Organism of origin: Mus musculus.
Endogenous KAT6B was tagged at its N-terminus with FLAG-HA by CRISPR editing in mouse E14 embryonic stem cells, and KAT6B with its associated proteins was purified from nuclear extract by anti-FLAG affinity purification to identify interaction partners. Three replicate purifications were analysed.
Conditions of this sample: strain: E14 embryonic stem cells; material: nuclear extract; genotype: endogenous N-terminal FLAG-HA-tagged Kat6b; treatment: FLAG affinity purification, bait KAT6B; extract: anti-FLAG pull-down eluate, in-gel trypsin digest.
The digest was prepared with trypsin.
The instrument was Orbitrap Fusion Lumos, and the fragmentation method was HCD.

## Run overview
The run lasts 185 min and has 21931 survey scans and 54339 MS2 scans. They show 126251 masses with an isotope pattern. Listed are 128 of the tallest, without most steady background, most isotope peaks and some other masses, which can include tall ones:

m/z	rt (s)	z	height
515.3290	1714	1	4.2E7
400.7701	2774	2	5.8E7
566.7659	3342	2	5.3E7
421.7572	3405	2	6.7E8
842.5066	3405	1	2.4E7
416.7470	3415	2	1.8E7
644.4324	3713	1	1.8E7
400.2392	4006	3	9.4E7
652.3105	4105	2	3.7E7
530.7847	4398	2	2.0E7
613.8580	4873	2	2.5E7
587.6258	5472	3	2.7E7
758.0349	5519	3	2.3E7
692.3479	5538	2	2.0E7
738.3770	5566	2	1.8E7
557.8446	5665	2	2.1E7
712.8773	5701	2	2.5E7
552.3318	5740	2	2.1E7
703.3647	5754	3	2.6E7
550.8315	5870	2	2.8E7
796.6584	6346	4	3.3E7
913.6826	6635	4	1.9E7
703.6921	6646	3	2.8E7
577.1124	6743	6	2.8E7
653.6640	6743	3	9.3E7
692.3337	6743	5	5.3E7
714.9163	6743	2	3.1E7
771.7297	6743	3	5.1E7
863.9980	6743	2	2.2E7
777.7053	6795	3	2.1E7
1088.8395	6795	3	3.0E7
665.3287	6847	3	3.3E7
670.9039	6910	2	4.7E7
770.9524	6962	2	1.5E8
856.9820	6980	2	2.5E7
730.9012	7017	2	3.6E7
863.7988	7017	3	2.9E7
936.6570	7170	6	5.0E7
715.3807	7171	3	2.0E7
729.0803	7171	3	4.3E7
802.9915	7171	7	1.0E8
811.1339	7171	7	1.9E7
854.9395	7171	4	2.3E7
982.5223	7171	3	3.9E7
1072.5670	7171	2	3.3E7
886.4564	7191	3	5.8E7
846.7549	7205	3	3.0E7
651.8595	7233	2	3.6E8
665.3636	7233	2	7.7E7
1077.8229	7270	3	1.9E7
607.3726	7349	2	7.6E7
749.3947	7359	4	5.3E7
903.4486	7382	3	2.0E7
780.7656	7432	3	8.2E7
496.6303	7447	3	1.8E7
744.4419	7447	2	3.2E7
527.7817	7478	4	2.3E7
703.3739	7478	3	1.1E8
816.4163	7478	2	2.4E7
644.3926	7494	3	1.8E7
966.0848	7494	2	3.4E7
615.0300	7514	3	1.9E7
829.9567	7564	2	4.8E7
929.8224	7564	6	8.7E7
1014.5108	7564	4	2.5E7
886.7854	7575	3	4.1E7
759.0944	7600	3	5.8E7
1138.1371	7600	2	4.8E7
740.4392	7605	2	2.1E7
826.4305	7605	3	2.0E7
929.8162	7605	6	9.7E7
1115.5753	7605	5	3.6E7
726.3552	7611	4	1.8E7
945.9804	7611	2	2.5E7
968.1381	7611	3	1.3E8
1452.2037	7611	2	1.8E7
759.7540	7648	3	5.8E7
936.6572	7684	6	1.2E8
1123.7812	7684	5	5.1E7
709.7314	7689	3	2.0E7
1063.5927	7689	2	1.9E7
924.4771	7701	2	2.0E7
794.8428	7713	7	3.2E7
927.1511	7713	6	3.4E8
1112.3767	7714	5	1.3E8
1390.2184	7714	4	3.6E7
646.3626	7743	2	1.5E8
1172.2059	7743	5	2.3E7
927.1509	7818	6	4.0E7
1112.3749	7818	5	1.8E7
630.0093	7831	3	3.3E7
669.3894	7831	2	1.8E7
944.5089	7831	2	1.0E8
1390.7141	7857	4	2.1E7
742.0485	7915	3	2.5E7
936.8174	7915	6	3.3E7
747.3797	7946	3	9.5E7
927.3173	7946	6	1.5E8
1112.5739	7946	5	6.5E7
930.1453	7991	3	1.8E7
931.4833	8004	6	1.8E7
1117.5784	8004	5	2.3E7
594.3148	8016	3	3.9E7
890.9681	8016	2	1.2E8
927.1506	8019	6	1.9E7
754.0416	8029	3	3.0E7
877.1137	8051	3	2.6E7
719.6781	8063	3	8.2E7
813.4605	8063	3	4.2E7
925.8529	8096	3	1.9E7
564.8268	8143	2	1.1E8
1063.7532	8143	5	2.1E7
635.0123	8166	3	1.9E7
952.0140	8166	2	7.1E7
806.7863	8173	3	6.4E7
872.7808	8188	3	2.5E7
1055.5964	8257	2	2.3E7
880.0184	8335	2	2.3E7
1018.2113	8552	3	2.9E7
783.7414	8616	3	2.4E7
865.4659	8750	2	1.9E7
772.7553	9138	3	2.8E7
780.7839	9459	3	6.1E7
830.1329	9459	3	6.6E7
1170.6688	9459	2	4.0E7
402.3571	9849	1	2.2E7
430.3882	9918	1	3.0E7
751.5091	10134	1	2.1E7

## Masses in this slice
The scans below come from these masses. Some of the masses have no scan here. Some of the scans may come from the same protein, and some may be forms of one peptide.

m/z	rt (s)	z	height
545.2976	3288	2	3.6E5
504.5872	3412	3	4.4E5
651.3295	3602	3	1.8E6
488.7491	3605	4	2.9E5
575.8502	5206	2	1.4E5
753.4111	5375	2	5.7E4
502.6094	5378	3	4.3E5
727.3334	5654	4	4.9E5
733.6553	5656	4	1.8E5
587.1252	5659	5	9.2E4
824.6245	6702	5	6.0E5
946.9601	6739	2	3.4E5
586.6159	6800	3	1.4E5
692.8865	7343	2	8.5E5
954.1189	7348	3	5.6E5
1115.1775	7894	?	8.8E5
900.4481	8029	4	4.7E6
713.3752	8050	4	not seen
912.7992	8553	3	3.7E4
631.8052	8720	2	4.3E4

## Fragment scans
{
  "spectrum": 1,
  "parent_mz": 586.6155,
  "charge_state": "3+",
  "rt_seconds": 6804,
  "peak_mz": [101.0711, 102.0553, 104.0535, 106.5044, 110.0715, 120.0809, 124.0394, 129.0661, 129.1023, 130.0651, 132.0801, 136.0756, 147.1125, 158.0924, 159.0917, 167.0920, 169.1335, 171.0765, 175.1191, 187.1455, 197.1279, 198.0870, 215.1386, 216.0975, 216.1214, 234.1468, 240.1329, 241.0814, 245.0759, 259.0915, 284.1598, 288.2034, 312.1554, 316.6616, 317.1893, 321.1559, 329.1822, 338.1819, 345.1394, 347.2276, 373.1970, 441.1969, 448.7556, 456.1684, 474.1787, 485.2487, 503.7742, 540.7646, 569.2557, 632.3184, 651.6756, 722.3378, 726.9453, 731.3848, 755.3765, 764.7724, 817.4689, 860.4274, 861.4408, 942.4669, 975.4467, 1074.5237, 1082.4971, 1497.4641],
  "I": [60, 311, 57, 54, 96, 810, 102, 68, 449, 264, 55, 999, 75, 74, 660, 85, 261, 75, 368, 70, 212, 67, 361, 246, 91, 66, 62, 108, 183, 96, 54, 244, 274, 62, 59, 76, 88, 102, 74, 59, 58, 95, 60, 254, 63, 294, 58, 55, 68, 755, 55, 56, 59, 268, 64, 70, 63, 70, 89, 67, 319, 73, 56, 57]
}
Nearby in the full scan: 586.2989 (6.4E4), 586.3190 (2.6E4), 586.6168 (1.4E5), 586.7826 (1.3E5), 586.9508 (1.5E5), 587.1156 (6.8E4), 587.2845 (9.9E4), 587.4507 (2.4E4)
Interpreted peaks:
y1: 175.1191
y2: 338.1819
y3: 485.2487
y4: 632.3184
y4++: 316.6616
y5: 731.3848
y6: 860.4274
y7: 975.4467
y8: 1074.5237
b2: 259.0915
b4: 474.1787
y1-NH3: 158.0924
y2-NH3: 321.1559
b2-H2O: 241.0814
b4-H2O: 456.1684
b5-H2O: 569.2557
a1: 102.0553
int(PV-CO): 169.1335
int(PV): 197.1279
int(SQ-H2O): 198.0870
int(SQ): 216.0975
int(DE): 245.0759
int(PVD): 312.1554
int(SQI): 329.1822
int(ESQ): 345.1394
int(PVDE): 441.1969
imm(Q): 101.0711
imm(F): 120.0809
imm(Y): 136.0756
Ranking:
* EESQIPVDEVFFYR, secure
From: CCAAT/enhancer-binding protein zeta (Cebpz, P53569)

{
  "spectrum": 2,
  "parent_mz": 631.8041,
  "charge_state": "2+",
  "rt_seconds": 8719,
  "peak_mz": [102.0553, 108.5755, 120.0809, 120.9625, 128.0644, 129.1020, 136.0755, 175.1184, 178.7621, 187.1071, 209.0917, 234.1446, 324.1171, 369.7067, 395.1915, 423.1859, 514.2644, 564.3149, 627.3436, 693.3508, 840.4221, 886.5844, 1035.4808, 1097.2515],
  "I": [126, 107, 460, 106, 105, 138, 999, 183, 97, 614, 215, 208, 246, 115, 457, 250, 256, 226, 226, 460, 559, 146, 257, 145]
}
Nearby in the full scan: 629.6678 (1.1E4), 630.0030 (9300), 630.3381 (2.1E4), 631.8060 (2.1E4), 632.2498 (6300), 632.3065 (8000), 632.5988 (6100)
Interpreted peaks:
y1: 175.1184
y4: 564.3149
y5: 693.3508
y6: 840.4221
b2: 209.0917
b3: 324.1171
b4: 423.1859
a4: 395.1915
imm(E): 102.0553
imm(F): 120.0809
Ranking:
* (-17.03)-QPDVFEFLER, secure
From: CCAAT/enhancer-binding protein zeta (Cebpz, P53569)

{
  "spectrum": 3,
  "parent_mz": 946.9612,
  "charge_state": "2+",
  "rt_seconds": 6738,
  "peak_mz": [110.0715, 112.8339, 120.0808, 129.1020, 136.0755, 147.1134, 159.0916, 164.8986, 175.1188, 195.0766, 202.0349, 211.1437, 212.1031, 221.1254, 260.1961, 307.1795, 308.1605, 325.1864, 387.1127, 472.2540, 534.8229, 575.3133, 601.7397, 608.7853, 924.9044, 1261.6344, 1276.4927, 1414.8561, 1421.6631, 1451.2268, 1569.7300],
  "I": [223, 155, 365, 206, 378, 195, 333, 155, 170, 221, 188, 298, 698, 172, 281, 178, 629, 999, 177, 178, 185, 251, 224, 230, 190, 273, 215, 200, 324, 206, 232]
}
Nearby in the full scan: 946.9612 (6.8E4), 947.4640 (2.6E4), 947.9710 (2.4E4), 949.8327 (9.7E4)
Interpreted peaks:
y1: 147.1134
y2: 260.1961
y4: 575.3133
y11: 1261.6344
y12: 1421.6631
b2: 212.1031
b3: 325.1864
b4: 472.2540
y1-H2O: 129.1020
b2-NH3: 195.0766
b3-H2O: 307.1795
b3-NH3: 308.1605
int(PL): 211.1437
imm(F): 120.0808
imm(W): 159.0916
Ranking:
* NPLFC(+57.02)GAENTTLWELK, probable
From: CCAAT/enhancer-binding protein zeta (Cebpz, P53569)

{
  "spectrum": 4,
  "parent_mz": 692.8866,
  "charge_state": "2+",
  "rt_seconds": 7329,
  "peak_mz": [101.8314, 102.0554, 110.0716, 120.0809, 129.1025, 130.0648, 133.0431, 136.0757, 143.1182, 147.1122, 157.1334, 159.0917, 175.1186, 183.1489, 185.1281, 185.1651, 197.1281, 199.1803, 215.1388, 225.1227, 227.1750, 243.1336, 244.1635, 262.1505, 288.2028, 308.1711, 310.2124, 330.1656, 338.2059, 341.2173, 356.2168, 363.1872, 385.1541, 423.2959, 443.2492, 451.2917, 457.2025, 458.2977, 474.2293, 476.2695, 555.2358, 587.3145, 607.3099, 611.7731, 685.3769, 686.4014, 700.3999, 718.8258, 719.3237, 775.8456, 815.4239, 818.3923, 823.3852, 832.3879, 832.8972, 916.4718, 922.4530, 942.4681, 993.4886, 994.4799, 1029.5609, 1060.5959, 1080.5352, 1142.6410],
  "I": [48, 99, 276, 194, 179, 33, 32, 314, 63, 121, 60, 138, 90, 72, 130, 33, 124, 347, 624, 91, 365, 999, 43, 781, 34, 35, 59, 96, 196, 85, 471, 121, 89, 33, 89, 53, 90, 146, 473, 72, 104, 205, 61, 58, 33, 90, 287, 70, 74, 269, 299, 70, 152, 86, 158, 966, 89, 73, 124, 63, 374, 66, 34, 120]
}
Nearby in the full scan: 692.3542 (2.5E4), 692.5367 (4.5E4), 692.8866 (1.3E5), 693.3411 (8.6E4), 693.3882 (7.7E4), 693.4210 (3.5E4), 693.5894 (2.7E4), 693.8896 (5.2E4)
Interpreted peaks:
y1: 175.1186
y2: 262.1505
y4: 474.2293
y5: 587.3145
y6: 700.3999
y7: 815.4239
y8: 916.4718
y9: 1029.5609
y10: 1142.6410
b2: 243.1336
b3: 356.2168
b6: 685.3769
y4-NH3: 457.2025
b2-H2O: 225.1227
b3-H2O: 338.2059
b4-H2O: 451.2917
a1: 102.0554
a2: 215.1388
int(LL-CO): 199.1803
int(LL): 227.1750
int(ITD): 330.1656
int(LITD): 443.2492
Ranking:
* ELLITDLLPDSR, secure
From: CCAAT/enhancer-binding protein zeta (Cebpz, P53569)

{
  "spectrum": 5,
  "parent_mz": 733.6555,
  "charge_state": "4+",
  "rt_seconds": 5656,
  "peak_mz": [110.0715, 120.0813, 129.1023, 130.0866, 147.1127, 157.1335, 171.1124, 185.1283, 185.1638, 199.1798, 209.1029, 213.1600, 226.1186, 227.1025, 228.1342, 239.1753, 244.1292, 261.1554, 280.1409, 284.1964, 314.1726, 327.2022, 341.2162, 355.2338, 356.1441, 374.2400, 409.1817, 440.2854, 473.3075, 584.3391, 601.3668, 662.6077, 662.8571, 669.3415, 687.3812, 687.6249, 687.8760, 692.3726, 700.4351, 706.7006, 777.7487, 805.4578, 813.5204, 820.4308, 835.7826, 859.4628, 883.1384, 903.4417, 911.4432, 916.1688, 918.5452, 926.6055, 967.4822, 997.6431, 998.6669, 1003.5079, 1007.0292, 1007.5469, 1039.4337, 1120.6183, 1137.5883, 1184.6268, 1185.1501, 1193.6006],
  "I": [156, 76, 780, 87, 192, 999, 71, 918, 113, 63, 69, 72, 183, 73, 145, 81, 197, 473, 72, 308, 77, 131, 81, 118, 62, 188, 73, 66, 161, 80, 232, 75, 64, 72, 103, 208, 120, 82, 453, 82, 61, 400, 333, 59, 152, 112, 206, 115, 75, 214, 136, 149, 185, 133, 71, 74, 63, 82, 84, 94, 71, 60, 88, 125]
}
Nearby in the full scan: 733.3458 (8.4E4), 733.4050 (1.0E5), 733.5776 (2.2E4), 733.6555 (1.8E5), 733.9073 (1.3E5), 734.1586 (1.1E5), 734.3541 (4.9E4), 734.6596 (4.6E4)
Interpreted peaks:
y1: 147.1127
y2: 261.1554
y3: 374.2400
y4: 473.3075
y5: 601.3668
y6: 700.4351
y7: 813.5204
y8: 926.6055
y9: 997.6431
y17++: 1007.0292
y21+++: 835.7826
y22+++: 859.4628
y23+++: 883.1384
y23++++: 662.6077
y24+++: 916.1688
b2: 185.1283
b3: 284.1964
b4: 355.2338
b7: 692.3726
b8: 805.4578
b9: 918.5452
b11: 1193.6006
b16++: 903.4417
b17++: 967.4822
b19+++: 706.7006
y1-H2O: 129.1023
y1-NH3: 130.0866
y2-NH3: 244.1292
y5-NH3: 584.3391
a2: 157.1335
int(VA): 171.1124
int(LV-CO): 185.1638
int(AH): 209.1029
int(LV): 213.1600
int(PE): 227.1025
int(VQ): 228.1342
int(AAH): 280.1409
int(VQV): 327.2022
int(LVQ): 341.2162
int(PEE): 356.1441
int(AAHE): 409.1817
int(LVQV): 440.2854
imm(H): 110.0715
y23++++ isotope: 662.8571
Ranking:
* ALVAAHELLC(+57.02)DKPEEEKALLVQVINK selected as M+1, secure
From: CCAAT/enhancer-binding protein zeta (Cebpz, P53569)

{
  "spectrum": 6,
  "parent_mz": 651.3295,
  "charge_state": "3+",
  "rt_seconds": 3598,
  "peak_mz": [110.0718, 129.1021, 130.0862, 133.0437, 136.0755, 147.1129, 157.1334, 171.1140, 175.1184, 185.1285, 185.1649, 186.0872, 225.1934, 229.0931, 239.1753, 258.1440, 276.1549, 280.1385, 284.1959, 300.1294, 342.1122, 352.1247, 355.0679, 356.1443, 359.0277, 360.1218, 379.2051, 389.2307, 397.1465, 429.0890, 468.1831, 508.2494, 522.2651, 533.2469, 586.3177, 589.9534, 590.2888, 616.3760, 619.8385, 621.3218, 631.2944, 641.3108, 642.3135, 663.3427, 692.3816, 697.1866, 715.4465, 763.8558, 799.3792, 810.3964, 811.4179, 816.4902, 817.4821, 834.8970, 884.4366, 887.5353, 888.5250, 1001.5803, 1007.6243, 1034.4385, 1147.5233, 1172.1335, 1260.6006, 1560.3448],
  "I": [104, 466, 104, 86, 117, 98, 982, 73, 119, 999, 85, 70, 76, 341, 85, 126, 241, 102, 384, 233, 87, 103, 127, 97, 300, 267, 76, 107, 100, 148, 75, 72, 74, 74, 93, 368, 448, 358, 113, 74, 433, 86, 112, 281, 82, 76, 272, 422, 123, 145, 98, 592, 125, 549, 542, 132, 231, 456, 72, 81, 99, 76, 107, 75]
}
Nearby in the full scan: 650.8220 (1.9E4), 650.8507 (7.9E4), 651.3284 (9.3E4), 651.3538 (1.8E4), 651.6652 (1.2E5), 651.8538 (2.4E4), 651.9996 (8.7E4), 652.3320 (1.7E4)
Interpreted peaks:
y1: 147.1129
y2: 276.1549
y5: 631.2944
y8: 1034.4385
y9: 1147.5233
y10: 1260.6006
y12++: 763.8558
y13++: 799.3792
y14++: 834.8970
y15++: 884.4366
y15+++: 589.9534
b2: 185.1285
b3: 284.1959
b7: 692.3816
y1-H2O: 129.1021
y1-NH3: 130.0862
y2-H2O: 258.1440
a2: 157.1334
int(VA): 171.1140
int(AAH): 280.1385
int(PEE): 356.1443
int(VAAH): 379.2051
imm(H): 110.0718
imm(C(cam)): 133.0437
y15+++ isotope: 590.2888
Ranking:
* ALVAAHELLC(+57.02)DKPEEEK, secure
From: CCAAT/enhancer-binding protein zeta (Cebpz, P53569)
Further peaks fit a co-eluting peptide: GGNANATVTQVLR, charge 2, m/z 650.85; its peaks: y1 175.1184, b3 229.0931, b4 300.1294, y5 616.3760, y6 715.4465, y7 816.4902, y8 887.5353

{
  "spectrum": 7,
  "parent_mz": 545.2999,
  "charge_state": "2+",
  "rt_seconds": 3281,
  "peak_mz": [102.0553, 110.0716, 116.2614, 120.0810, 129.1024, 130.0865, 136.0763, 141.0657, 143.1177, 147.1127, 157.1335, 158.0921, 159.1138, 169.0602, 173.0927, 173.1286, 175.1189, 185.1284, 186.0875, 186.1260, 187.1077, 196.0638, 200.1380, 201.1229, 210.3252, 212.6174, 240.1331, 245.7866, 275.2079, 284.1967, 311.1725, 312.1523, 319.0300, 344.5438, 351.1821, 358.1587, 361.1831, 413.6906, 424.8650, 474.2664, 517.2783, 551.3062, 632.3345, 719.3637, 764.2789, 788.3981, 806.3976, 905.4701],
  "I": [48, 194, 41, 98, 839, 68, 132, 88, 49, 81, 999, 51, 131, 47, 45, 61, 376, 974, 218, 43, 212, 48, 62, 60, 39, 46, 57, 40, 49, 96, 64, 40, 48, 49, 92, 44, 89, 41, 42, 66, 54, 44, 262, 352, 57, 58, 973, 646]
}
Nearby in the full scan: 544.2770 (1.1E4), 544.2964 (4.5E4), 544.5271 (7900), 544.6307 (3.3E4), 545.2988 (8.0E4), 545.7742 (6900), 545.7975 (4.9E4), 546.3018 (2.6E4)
Interpreted peaks:
y1: 175.1189
y3: 361.1831
y4: 474.2664
y6: 632.3345
y7: 719.3637
y8: 806.3976
y9: 905.4701
b2: 185.1284
b3: 284.1967
y1-NH3: 158.0921
y7-H2O++: 351.1821
a2: 157.1335
int(VS-CO): 159.1138
int(VS): 187.1077
Ranking:
* AIVSSGTLADR, secure
From: CCAAT/enhancer-binding protein zeta (Cebpz, P53569)

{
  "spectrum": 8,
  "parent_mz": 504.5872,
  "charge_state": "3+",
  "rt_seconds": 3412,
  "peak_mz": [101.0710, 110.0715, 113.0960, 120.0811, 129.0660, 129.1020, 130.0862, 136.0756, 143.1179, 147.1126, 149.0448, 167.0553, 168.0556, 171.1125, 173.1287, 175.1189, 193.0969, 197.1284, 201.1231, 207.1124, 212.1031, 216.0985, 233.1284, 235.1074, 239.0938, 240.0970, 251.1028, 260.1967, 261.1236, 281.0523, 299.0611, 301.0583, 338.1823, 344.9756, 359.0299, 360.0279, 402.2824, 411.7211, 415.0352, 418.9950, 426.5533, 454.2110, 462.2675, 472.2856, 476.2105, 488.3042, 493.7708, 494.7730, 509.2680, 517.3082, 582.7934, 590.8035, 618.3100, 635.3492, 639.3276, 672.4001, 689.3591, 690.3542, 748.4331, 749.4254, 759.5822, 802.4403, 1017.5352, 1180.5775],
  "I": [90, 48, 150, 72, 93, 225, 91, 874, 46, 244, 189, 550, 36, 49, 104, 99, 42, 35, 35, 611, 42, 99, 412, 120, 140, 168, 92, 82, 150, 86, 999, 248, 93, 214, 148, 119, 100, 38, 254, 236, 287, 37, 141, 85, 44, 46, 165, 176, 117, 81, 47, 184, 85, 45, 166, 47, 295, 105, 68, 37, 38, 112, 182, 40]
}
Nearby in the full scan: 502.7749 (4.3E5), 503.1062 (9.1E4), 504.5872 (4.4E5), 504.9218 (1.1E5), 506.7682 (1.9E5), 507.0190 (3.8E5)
Interpreted peaks:
y1: 175.1189
y3: 402.2824
y4: 517.3082
y6: 689.3591
y7: 802.4403
y9: 1017.5352
y9++: 509.2680
y10++: 590.8035
y11++: 639.3276
y11+++: 426.5533
b2: 235.1074
a2: 207.1124
int(PYSQ): 476.2105
imm(Q): 101.0710
imm(Y): 136.0756
Ranking:
* AYPYSQIGDDKVR, secure
From: CCAAT/enhancer-binding protein zeta (Cebpz, P53569)

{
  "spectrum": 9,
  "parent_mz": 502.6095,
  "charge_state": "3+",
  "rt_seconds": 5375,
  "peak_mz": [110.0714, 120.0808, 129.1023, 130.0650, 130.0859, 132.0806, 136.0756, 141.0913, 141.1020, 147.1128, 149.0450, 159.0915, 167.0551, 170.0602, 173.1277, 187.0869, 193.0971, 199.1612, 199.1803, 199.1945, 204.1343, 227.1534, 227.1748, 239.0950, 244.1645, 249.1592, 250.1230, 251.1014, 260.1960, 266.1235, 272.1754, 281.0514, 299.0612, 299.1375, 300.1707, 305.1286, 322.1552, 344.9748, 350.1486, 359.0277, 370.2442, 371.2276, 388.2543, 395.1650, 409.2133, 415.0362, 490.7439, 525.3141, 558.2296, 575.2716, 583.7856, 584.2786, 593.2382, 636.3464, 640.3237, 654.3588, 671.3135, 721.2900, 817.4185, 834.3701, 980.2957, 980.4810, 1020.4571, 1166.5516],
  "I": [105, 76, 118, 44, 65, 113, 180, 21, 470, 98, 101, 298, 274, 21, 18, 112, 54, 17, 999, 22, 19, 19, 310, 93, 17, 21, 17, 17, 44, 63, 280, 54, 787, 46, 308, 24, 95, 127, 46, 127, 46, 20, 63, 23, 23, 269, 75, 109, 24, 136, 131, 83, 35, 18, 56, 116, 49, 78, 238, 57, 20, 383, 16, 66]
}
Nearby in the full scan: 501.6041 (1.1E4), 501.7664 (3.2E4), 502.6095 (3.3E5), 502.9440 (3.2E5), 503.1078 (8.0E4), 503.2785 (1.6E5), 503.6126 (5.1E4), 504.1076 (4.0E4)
Interpreted peaks:
y1: 147.1128
y2: 260.1960
y3: 388.2543
y4: 525.3141
y5: 654.3588
y6: 817.4185
y6++: 409.2133
y7: 980.4810
y7++: 490.7439
y8: 1166.5516
y8++: 583.7856
y9++: 640.3237
b2: 227.1748
y1-H2O: 129.1023
y1-NH3: 130.0859
y3-H2O: 370.2442
y3-NH3: 371.2276
y5-H2O: 636.3464
y8-NH3++: 575.2716
a2: 199.1803
int(HQ): 266.1235
int(LW-CO): 272.1754
int(LW): 300.1707
int(WY-CO): 322.1552
int(WY): 350.1486
int(EHQ): 395.1650
int(YEHQ): 558.2296
int(YYEH): 593.2382
imm(H): 110.0714
imm(Y): 136.0756
imm(W): 159.0915
Ranking:
* LILWYYEHQLK, secure
From: CCAAT/enhancer-binding protein zeta (Cebpz, P53569)

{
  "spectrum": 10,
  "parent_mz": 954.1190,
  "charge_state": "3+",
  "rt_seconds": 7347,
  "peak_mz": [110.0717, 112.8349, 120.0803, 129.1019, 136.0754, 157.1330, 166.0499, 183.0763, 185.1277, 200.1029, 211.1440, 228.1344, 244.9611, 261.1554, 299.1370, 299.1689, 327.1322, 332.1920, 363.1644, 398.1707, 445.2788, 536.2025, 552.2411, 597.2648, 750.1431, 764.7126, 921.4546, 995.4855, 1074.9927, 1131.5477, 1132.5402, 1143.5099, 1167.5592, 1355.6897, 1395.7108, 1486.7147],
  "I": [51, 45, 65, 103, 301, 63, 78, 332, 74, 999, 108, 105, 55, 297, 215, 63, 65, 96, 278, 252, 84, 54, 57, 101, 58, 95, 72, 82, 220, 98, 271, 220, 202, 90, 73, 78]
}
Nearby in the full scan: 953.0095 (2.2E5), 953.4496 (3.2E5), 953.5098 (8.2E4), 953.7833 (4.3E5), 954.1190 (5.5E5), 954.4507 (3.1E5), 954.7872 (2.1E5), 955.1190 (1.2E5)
Interpreted peaks:
y2: 261.1554
y3: 332.1920
y4: 445.2788
y10: 1143.5099
y12: 1355.6897
y13: 1486.7147
y16++: 921.4546
y18++: 1074.9927
y19++: 1131.5477
b2: 200.1029
b3: 363.1644
b5: 597.2648
y1-H2O: 129.1019
b2-NH3: 183.0763
int(AI-CO): 157.1330
int(AI): 185.1277
int(LN): 228.1344
int(YY-CO): 299.1370
int(LAN): 299.1689
int(YY): 327.1322
int(YYA): 398.1707
imm(H): 110.0717
imm(F): 120.0803
imm(Y): 136.0754
Ranking:
* AQYYAIC(+57.02)FLNQMVLSHEESELANK selected as M+2, probable
From: CCAAT/enhancer-binding protein zeta (Cebpz, P53569)

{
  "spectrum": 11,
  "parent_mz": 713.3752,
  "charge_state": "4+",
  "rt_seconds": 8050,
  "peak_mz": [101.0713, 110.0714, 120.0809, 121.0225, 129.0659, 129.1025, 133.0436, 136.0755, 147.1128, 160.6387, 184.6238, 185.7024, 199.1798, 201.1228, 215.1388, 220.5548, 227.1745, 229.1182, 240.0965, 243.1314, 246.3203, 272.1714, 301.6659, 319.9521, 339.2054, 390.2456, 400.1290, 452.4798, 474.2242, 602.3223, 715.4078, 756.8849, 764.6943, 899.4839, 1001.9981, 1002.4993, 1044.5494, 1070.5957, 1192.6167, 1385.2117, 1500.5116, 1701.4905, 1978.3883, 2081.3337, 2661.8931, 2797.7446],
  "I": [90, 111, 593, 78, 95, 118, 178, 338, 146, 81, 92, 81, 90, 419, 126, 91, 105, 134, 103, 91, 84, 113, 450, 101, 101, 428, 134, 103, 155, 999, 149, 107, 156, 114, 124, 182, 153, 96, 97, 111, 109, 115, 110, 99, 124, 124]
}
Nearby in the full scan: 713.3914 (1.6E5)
Interpreted peaks:
y1: 147.1128
y3: 390.2456
y5: 602.3223
y5++: 301.6659
y6: 715.4078
y1-H2O: 129.1025
b2-H2O: 240.0965
b3-H2O: 400.1290
b17-H2O++: 1002.4993
int(LL-CO): 199.1798
int(LD-CO): 201.1228
int(IT): 215.1388
int(LL): 227.1745
int(LD): 229.1182
int(EL): 243.1314
imm(Q): 101.0713
imm(F): 120.0809
imm(C(cam)): 133.0436
Ranking:
* Q(+0.98)QC(+57.02)LMALDTFKELLITDLLPDSRK selected as M+1, outside chance
* QQ(+0.98)C(+57.02)LMALDTFKELLITDLLPDSRK selected as M+1, outside chance
* QQC(+57.02)LMALDTFKELLITDLLPDSRK selected as M+2, outside chance
From: CCAAT/enhancer-binding protein zeta (Cebpz, P53569), if the peptide is right

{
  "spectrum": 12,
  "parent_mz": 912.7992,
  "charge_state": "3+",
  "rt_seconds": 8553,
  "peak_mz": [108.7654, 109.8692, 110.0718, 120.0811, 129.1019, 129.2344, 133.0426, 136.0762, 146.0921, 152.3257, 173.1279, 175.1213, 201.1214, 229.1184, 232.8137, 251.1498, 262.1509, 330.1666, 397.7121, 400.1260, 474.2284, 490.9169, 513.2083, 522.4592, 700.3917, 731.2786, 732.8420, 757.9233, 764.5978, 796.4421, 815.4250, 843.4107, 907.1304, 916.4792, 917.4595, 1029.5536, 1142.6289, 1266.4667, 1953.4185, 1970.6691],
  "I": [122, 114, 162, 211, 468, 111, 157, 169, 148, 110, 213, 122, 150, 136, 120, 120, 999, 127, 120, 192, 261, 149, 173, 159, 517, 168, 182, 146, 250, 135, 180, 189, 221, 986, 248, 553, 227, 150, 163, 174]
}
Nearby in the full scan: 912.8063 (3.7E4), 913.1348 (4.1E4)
Compared with scan 4, the neutral mass is about 1351.62 Da heavier. Shared peaks include scan 4's y1, y2, y4, y6, y7, y8, y9 and y10.
Interpreted peaks:
y1: 175.1213
y2: 262.1509
y4: 474.2284
y6: 700.3917
y7: 815.4250
y8: 916.4792
y9: 1029.5536
y10: 1142.6289
b3-NH3: 400.1260
b4-NH3: 513.2083
b6-NH3: 731.2786
b12-NH3++: 732.8420
precursor-NH3+++: 907.1304
int(LD-CO): 201.1214
int(LD): 229.1184
int(LDT): 330.1666
imm(F): 120.0811
imm(C(cam)): 133.0426
Ranking:
* QQC(+57.02)LM(+15.99)ALDTFKELLITDLLPDSR, probable
From: CCAAT/enhancer-binding protein zeta (Cebpz, P53569)

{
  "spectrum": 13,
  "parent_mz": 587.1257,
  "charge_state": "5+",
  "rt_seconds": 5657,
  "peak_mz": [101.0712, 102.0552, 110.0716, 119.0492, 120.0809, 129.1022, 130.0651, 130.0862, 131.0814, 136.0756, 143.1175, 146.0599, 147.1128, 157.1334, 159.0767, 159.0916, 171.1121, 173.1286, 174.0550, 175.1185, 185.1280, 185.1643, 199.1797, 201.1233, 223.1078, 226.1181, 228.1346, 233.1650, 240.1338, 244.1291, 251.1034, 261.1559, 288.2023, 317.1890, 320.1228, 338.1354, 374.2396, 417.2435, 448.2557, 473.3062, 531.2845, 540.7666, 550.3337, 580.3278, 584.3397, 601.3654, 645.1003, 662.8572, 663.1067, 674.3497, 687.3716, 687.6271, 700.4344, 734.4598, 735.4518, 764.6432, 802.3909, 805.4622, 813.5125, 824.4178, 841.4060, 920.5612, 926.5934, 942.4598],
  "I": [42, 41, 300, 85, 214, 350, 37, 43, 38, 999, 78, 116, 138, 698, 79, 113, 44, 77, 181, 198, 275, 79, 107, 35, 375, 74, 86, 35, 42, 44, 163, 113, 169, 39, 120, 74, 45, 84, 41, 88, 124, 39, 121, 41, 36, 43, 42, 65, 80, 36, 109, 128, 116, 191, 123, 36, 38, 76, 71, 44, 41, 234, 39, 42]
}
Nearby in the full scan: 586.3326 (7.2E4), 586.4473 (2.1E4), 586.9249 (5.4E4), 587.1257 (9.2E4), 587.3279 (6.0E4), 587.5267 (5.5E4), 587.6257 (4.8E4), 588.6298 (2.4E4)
Interpreted peaks:
y1: 147.1128
y2: 261.1559
y2++: 131.0814
y3: 374.2396
y4: 473.3062
y5: 601.3654
y6: 700.4344
y7: 813.5125
y8: 926.5934
b2: 185.1280
b8: 805.4622
y1-H2O: 129.1022
y1-NH3: 130.0862
y2-NH3: 244.1291
y5-NH3: 584.3397
a2: 157.1334
imm(Q): 101.0712
imm(E): 102.0552
imm(H): 110.0716
Ranking:
* ALVAAHELLC(+57.02)DKPEEEKALLVQVINK selected as M+1, probable
From: CCAAT/enhancer-binding protein zeta (Cebpz, P53569)

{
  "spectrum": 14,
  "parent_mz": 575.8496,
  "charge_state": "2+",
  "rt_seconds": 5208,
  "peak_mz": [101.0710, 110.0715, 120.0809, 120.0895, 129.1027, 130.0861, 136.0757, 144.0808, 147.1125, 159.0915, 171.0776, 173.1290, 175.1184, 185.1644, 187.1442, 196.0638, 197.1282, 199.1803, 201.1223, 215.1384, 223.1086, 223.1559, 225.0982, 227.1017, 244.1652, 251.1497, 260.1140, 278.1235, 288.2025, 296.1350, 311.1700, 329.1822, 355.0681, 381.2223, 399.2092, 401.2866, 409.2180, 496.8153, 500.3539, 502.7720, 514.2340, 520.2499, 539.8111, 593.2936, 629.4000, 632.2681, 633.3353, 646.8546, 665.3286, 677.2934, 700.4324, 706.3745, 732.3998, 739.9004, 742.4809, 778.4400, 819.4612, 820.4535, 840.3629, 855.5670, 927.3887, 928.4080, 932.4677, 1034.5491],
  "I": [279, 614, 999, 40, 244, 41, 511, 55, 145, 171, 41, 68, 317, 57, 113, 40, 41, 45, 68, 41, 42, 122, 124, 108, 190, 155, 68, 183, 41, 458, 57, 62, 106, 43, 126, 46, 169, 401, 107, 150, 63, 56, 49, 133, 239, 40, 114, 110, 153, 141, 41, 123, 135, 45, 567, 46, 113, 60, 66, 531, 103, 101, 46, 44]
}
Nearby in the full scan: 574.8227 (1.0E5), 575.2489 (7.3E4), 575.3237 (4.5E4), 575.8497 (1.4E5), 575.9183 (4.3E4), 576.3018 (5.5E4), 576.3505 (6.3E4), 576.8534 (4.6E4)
Interpreted peaks:
y1: 175.1184
y2: 288.2025
y3: 401.2866
y4: 500.3539
y5: 629.4000
y6: 742.4809
y7: 855.5670
y8++: 496.8153
b3: 296.1350
b4: 409.2180
b3-H2O: 278.1235
b6-H2O: 633.3353
b7-H2O: 732.3998
a4: 381.2223
imm(H): 110.0715
Ranking:
* ASHLLEVLLR, secure
From: CCAAT/enhancer-binding protein zeta (Cebpz, P53569)
Further peaks fit a co-eluting peptide: QSATDFFSYYDSHR, charge 3, m/z 575.25; its peaks: y3 399.2092, y4 514.2340, y6 840.3629, y7 927.3887

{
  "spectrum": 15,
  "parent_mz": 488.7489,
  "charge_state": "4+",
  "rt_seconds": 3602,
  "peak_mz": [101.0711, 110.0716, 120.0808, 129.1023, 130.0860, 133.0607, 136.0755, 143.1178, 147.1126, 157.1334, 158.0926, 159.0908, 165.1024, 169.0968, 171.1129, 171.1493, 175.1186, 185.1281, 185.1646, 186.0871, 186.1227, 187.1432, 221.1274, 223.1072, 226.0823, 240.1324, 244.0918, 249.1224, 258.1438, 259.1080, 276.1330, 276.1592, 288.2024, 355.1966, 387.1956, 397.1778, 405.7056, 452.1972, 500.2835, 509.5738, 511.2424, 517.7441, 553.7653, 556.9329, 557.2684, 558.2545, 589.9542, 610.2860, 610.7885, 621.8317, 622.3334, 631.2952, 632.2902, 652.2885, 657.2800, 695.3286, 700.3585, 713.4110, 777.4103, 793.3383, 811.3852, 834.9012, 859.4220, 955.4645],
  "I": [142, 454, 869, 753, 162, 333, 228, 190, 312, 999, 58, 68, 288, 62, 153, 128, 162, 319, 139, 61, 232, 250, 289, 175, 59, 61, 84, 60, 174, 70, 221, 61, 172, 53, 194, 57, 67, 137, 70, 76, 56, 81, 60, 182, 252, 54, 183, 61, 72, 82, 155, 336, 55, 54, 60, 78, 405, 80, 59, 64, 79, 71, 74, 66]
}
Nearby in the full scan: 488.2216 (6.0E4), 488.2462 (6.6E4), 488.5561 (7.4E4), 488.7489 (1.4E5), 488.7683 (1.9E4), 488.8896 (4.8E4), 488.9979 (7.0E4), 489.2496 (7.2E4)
Same neutral mass as scan 6, at another charge and at about the same time. Shared peaks include that scan's b2, y1, y2, y5, y14++ and y15+++.
Interpreted peaks:
y1: 147.1126
y2: 276.1592
y5: 631.2952
y11++: 695.3286
y12+++: 509.5738
y14++: 834.9012
y14+++: 556.9329
y15+++: 589.9542
b2: 185.1281
y1-H2O: 129.1023
y1-NH3: 130.0860
y2-H2O: 258.1438
y4-NH3++: 259.1080
a2: 157.1334
int(KPE): 355.1966
imm(H): 110.0716
y14+++ isotope: 557.2684
Ranking:
* ALVAAHELLC(+57.02)DKPEEEK, probable
From: CCAAT/enhancer-binding protein zeta (Cebpz, P53569)

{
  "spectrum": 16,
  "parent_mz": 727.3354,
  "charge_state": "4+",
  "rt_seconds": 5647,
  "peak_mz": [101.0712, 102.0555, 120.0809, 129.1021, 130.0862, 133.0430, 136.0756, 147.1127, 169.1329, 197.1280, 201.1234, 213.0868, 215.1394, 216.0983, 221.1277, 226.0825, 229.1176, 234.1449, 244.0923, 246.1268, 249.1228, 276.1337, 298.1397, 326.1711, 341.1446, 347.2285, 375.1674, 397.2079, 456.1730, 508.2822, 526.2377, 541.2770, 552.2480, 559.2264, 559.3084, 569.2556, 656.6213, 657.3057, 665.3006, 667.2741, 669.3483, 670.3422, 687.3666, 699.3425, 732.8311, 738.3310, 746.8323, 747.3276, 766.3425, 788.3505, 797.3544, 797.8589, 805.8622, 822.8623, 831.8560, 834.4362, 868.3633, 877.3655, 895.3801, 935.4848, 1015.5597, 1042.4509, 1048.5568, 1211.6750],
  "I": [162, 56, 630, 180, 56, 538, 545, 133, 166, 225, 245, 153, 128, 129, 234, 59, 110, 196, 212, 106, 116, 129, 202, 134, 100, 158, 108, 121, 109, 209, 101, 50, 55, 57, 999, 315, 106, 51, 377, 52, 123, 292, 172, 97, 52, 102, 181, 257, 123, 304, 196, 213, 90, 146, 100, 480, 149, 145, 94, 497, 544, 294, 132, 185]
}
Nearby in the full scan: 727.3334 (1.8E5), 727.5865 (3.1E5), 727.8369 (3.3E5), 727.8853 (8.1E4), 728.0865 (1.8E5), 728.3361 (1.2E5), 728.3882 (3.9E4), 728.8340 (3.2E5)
Interpreted peaks:
y1: 147.1127
y2: 234.1449
y5: 552.2480
y6++: 341.1446
y13++: 746.8323
b7: 766.3425
y1-H2O: 129.1021
y1-NH3: 130.0862
y13-NH3++: 738.3310
imm(E): 102.0555
imm(F): 120.0809
y13++ isotope: 747.3276
Ranking:
* KSFNDSSLFVSAEEFGHLLDENM(+15.99)GSK selected as M+2, outside chance
* KSFN(+0.98)DSSLFVSAEEFGHLLDENM(+15.99)GSK selected as M+1, outside chance
* KSFNDSSLFVSAEEFGHLLDEN(+0.98)M(+15.99)GSK selected as M+1, outside chance
From: CCAAT/enhancer-binding protein zeta (Cebpz, P53569), if the peptide is right

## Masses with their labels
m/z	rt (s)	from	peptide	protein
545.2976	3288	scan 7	AIVSSGTLADR	Cebpz
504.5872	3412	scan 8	AYPYSQIGDDKVR	Cebpz
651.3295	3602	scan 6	ALVAAHELLC(+57.02)DKPEEEK	Cebpz
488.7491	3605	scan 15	ALVAAHELLC(+57.02)DKPEEEK	Cebpz
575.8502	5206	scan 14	ASHLLEVLLR	Cebpz
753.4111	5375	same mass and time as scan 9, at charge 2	LILWYYEHQLK	Cebpz
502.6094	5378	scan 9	LILWYYEHQLK	Cebpz
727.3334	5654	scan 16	KSFNDSSLFVSAEEFGHLLDENM(+15.99)GSK selected as M+2 (only a guess)	Cebpz, if the peptide is right
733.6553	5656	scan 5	ALVAAHELLC(+57.02)DKPEEEKALLVQVINK selected as M+1	Cebpz
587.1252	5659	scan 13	ALVAAHELLC(+57.02)DKPEEEKALLVQVINK selected as M+1	Cebpz
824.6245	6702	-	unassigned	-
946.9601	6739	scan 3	NPLFC(+57.02)GAENTTLWELK	Cebpz
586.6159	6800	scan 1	EESQIPVDEVFFYR	Cebpz
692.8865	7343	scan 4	ELLITDLLPDSR	Cebpz
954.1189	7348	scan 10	AQYYAIC(+57.02)FLNQMVLSHEESELANK selected as M+2	Cebpz
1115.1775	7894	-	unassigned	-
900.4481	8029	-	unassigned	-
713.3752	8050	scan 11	Q(+0.98)QC(+57.02)LMALDTFKELLITDLLPDSRK selected as M+1 (only a guess)	Cebpz, if the peptide is right
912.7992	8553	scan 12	QQC(+57.02)LM(+15.99)ALDTFKELLITDLLPDSR	Cebpz
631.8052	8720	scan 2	(-17.03)-QPDVFEFLER	Cebpz

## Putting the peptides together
- Scans 1, 2, 3, 4, 5, 6, 7, 8, 9, 10, 12, 13, 14 and 15: 12 peptides of CCAAT/enhancer-binding protein zeta (Cebpz, P53569). These scans cover residues 163-172, 237-247, 280-302, 330-340, 365-390, 402-411, 437-460, 493-505, 703-718 and 804-817 of its 1052 residues. Scans 11 and 16 may belong here too.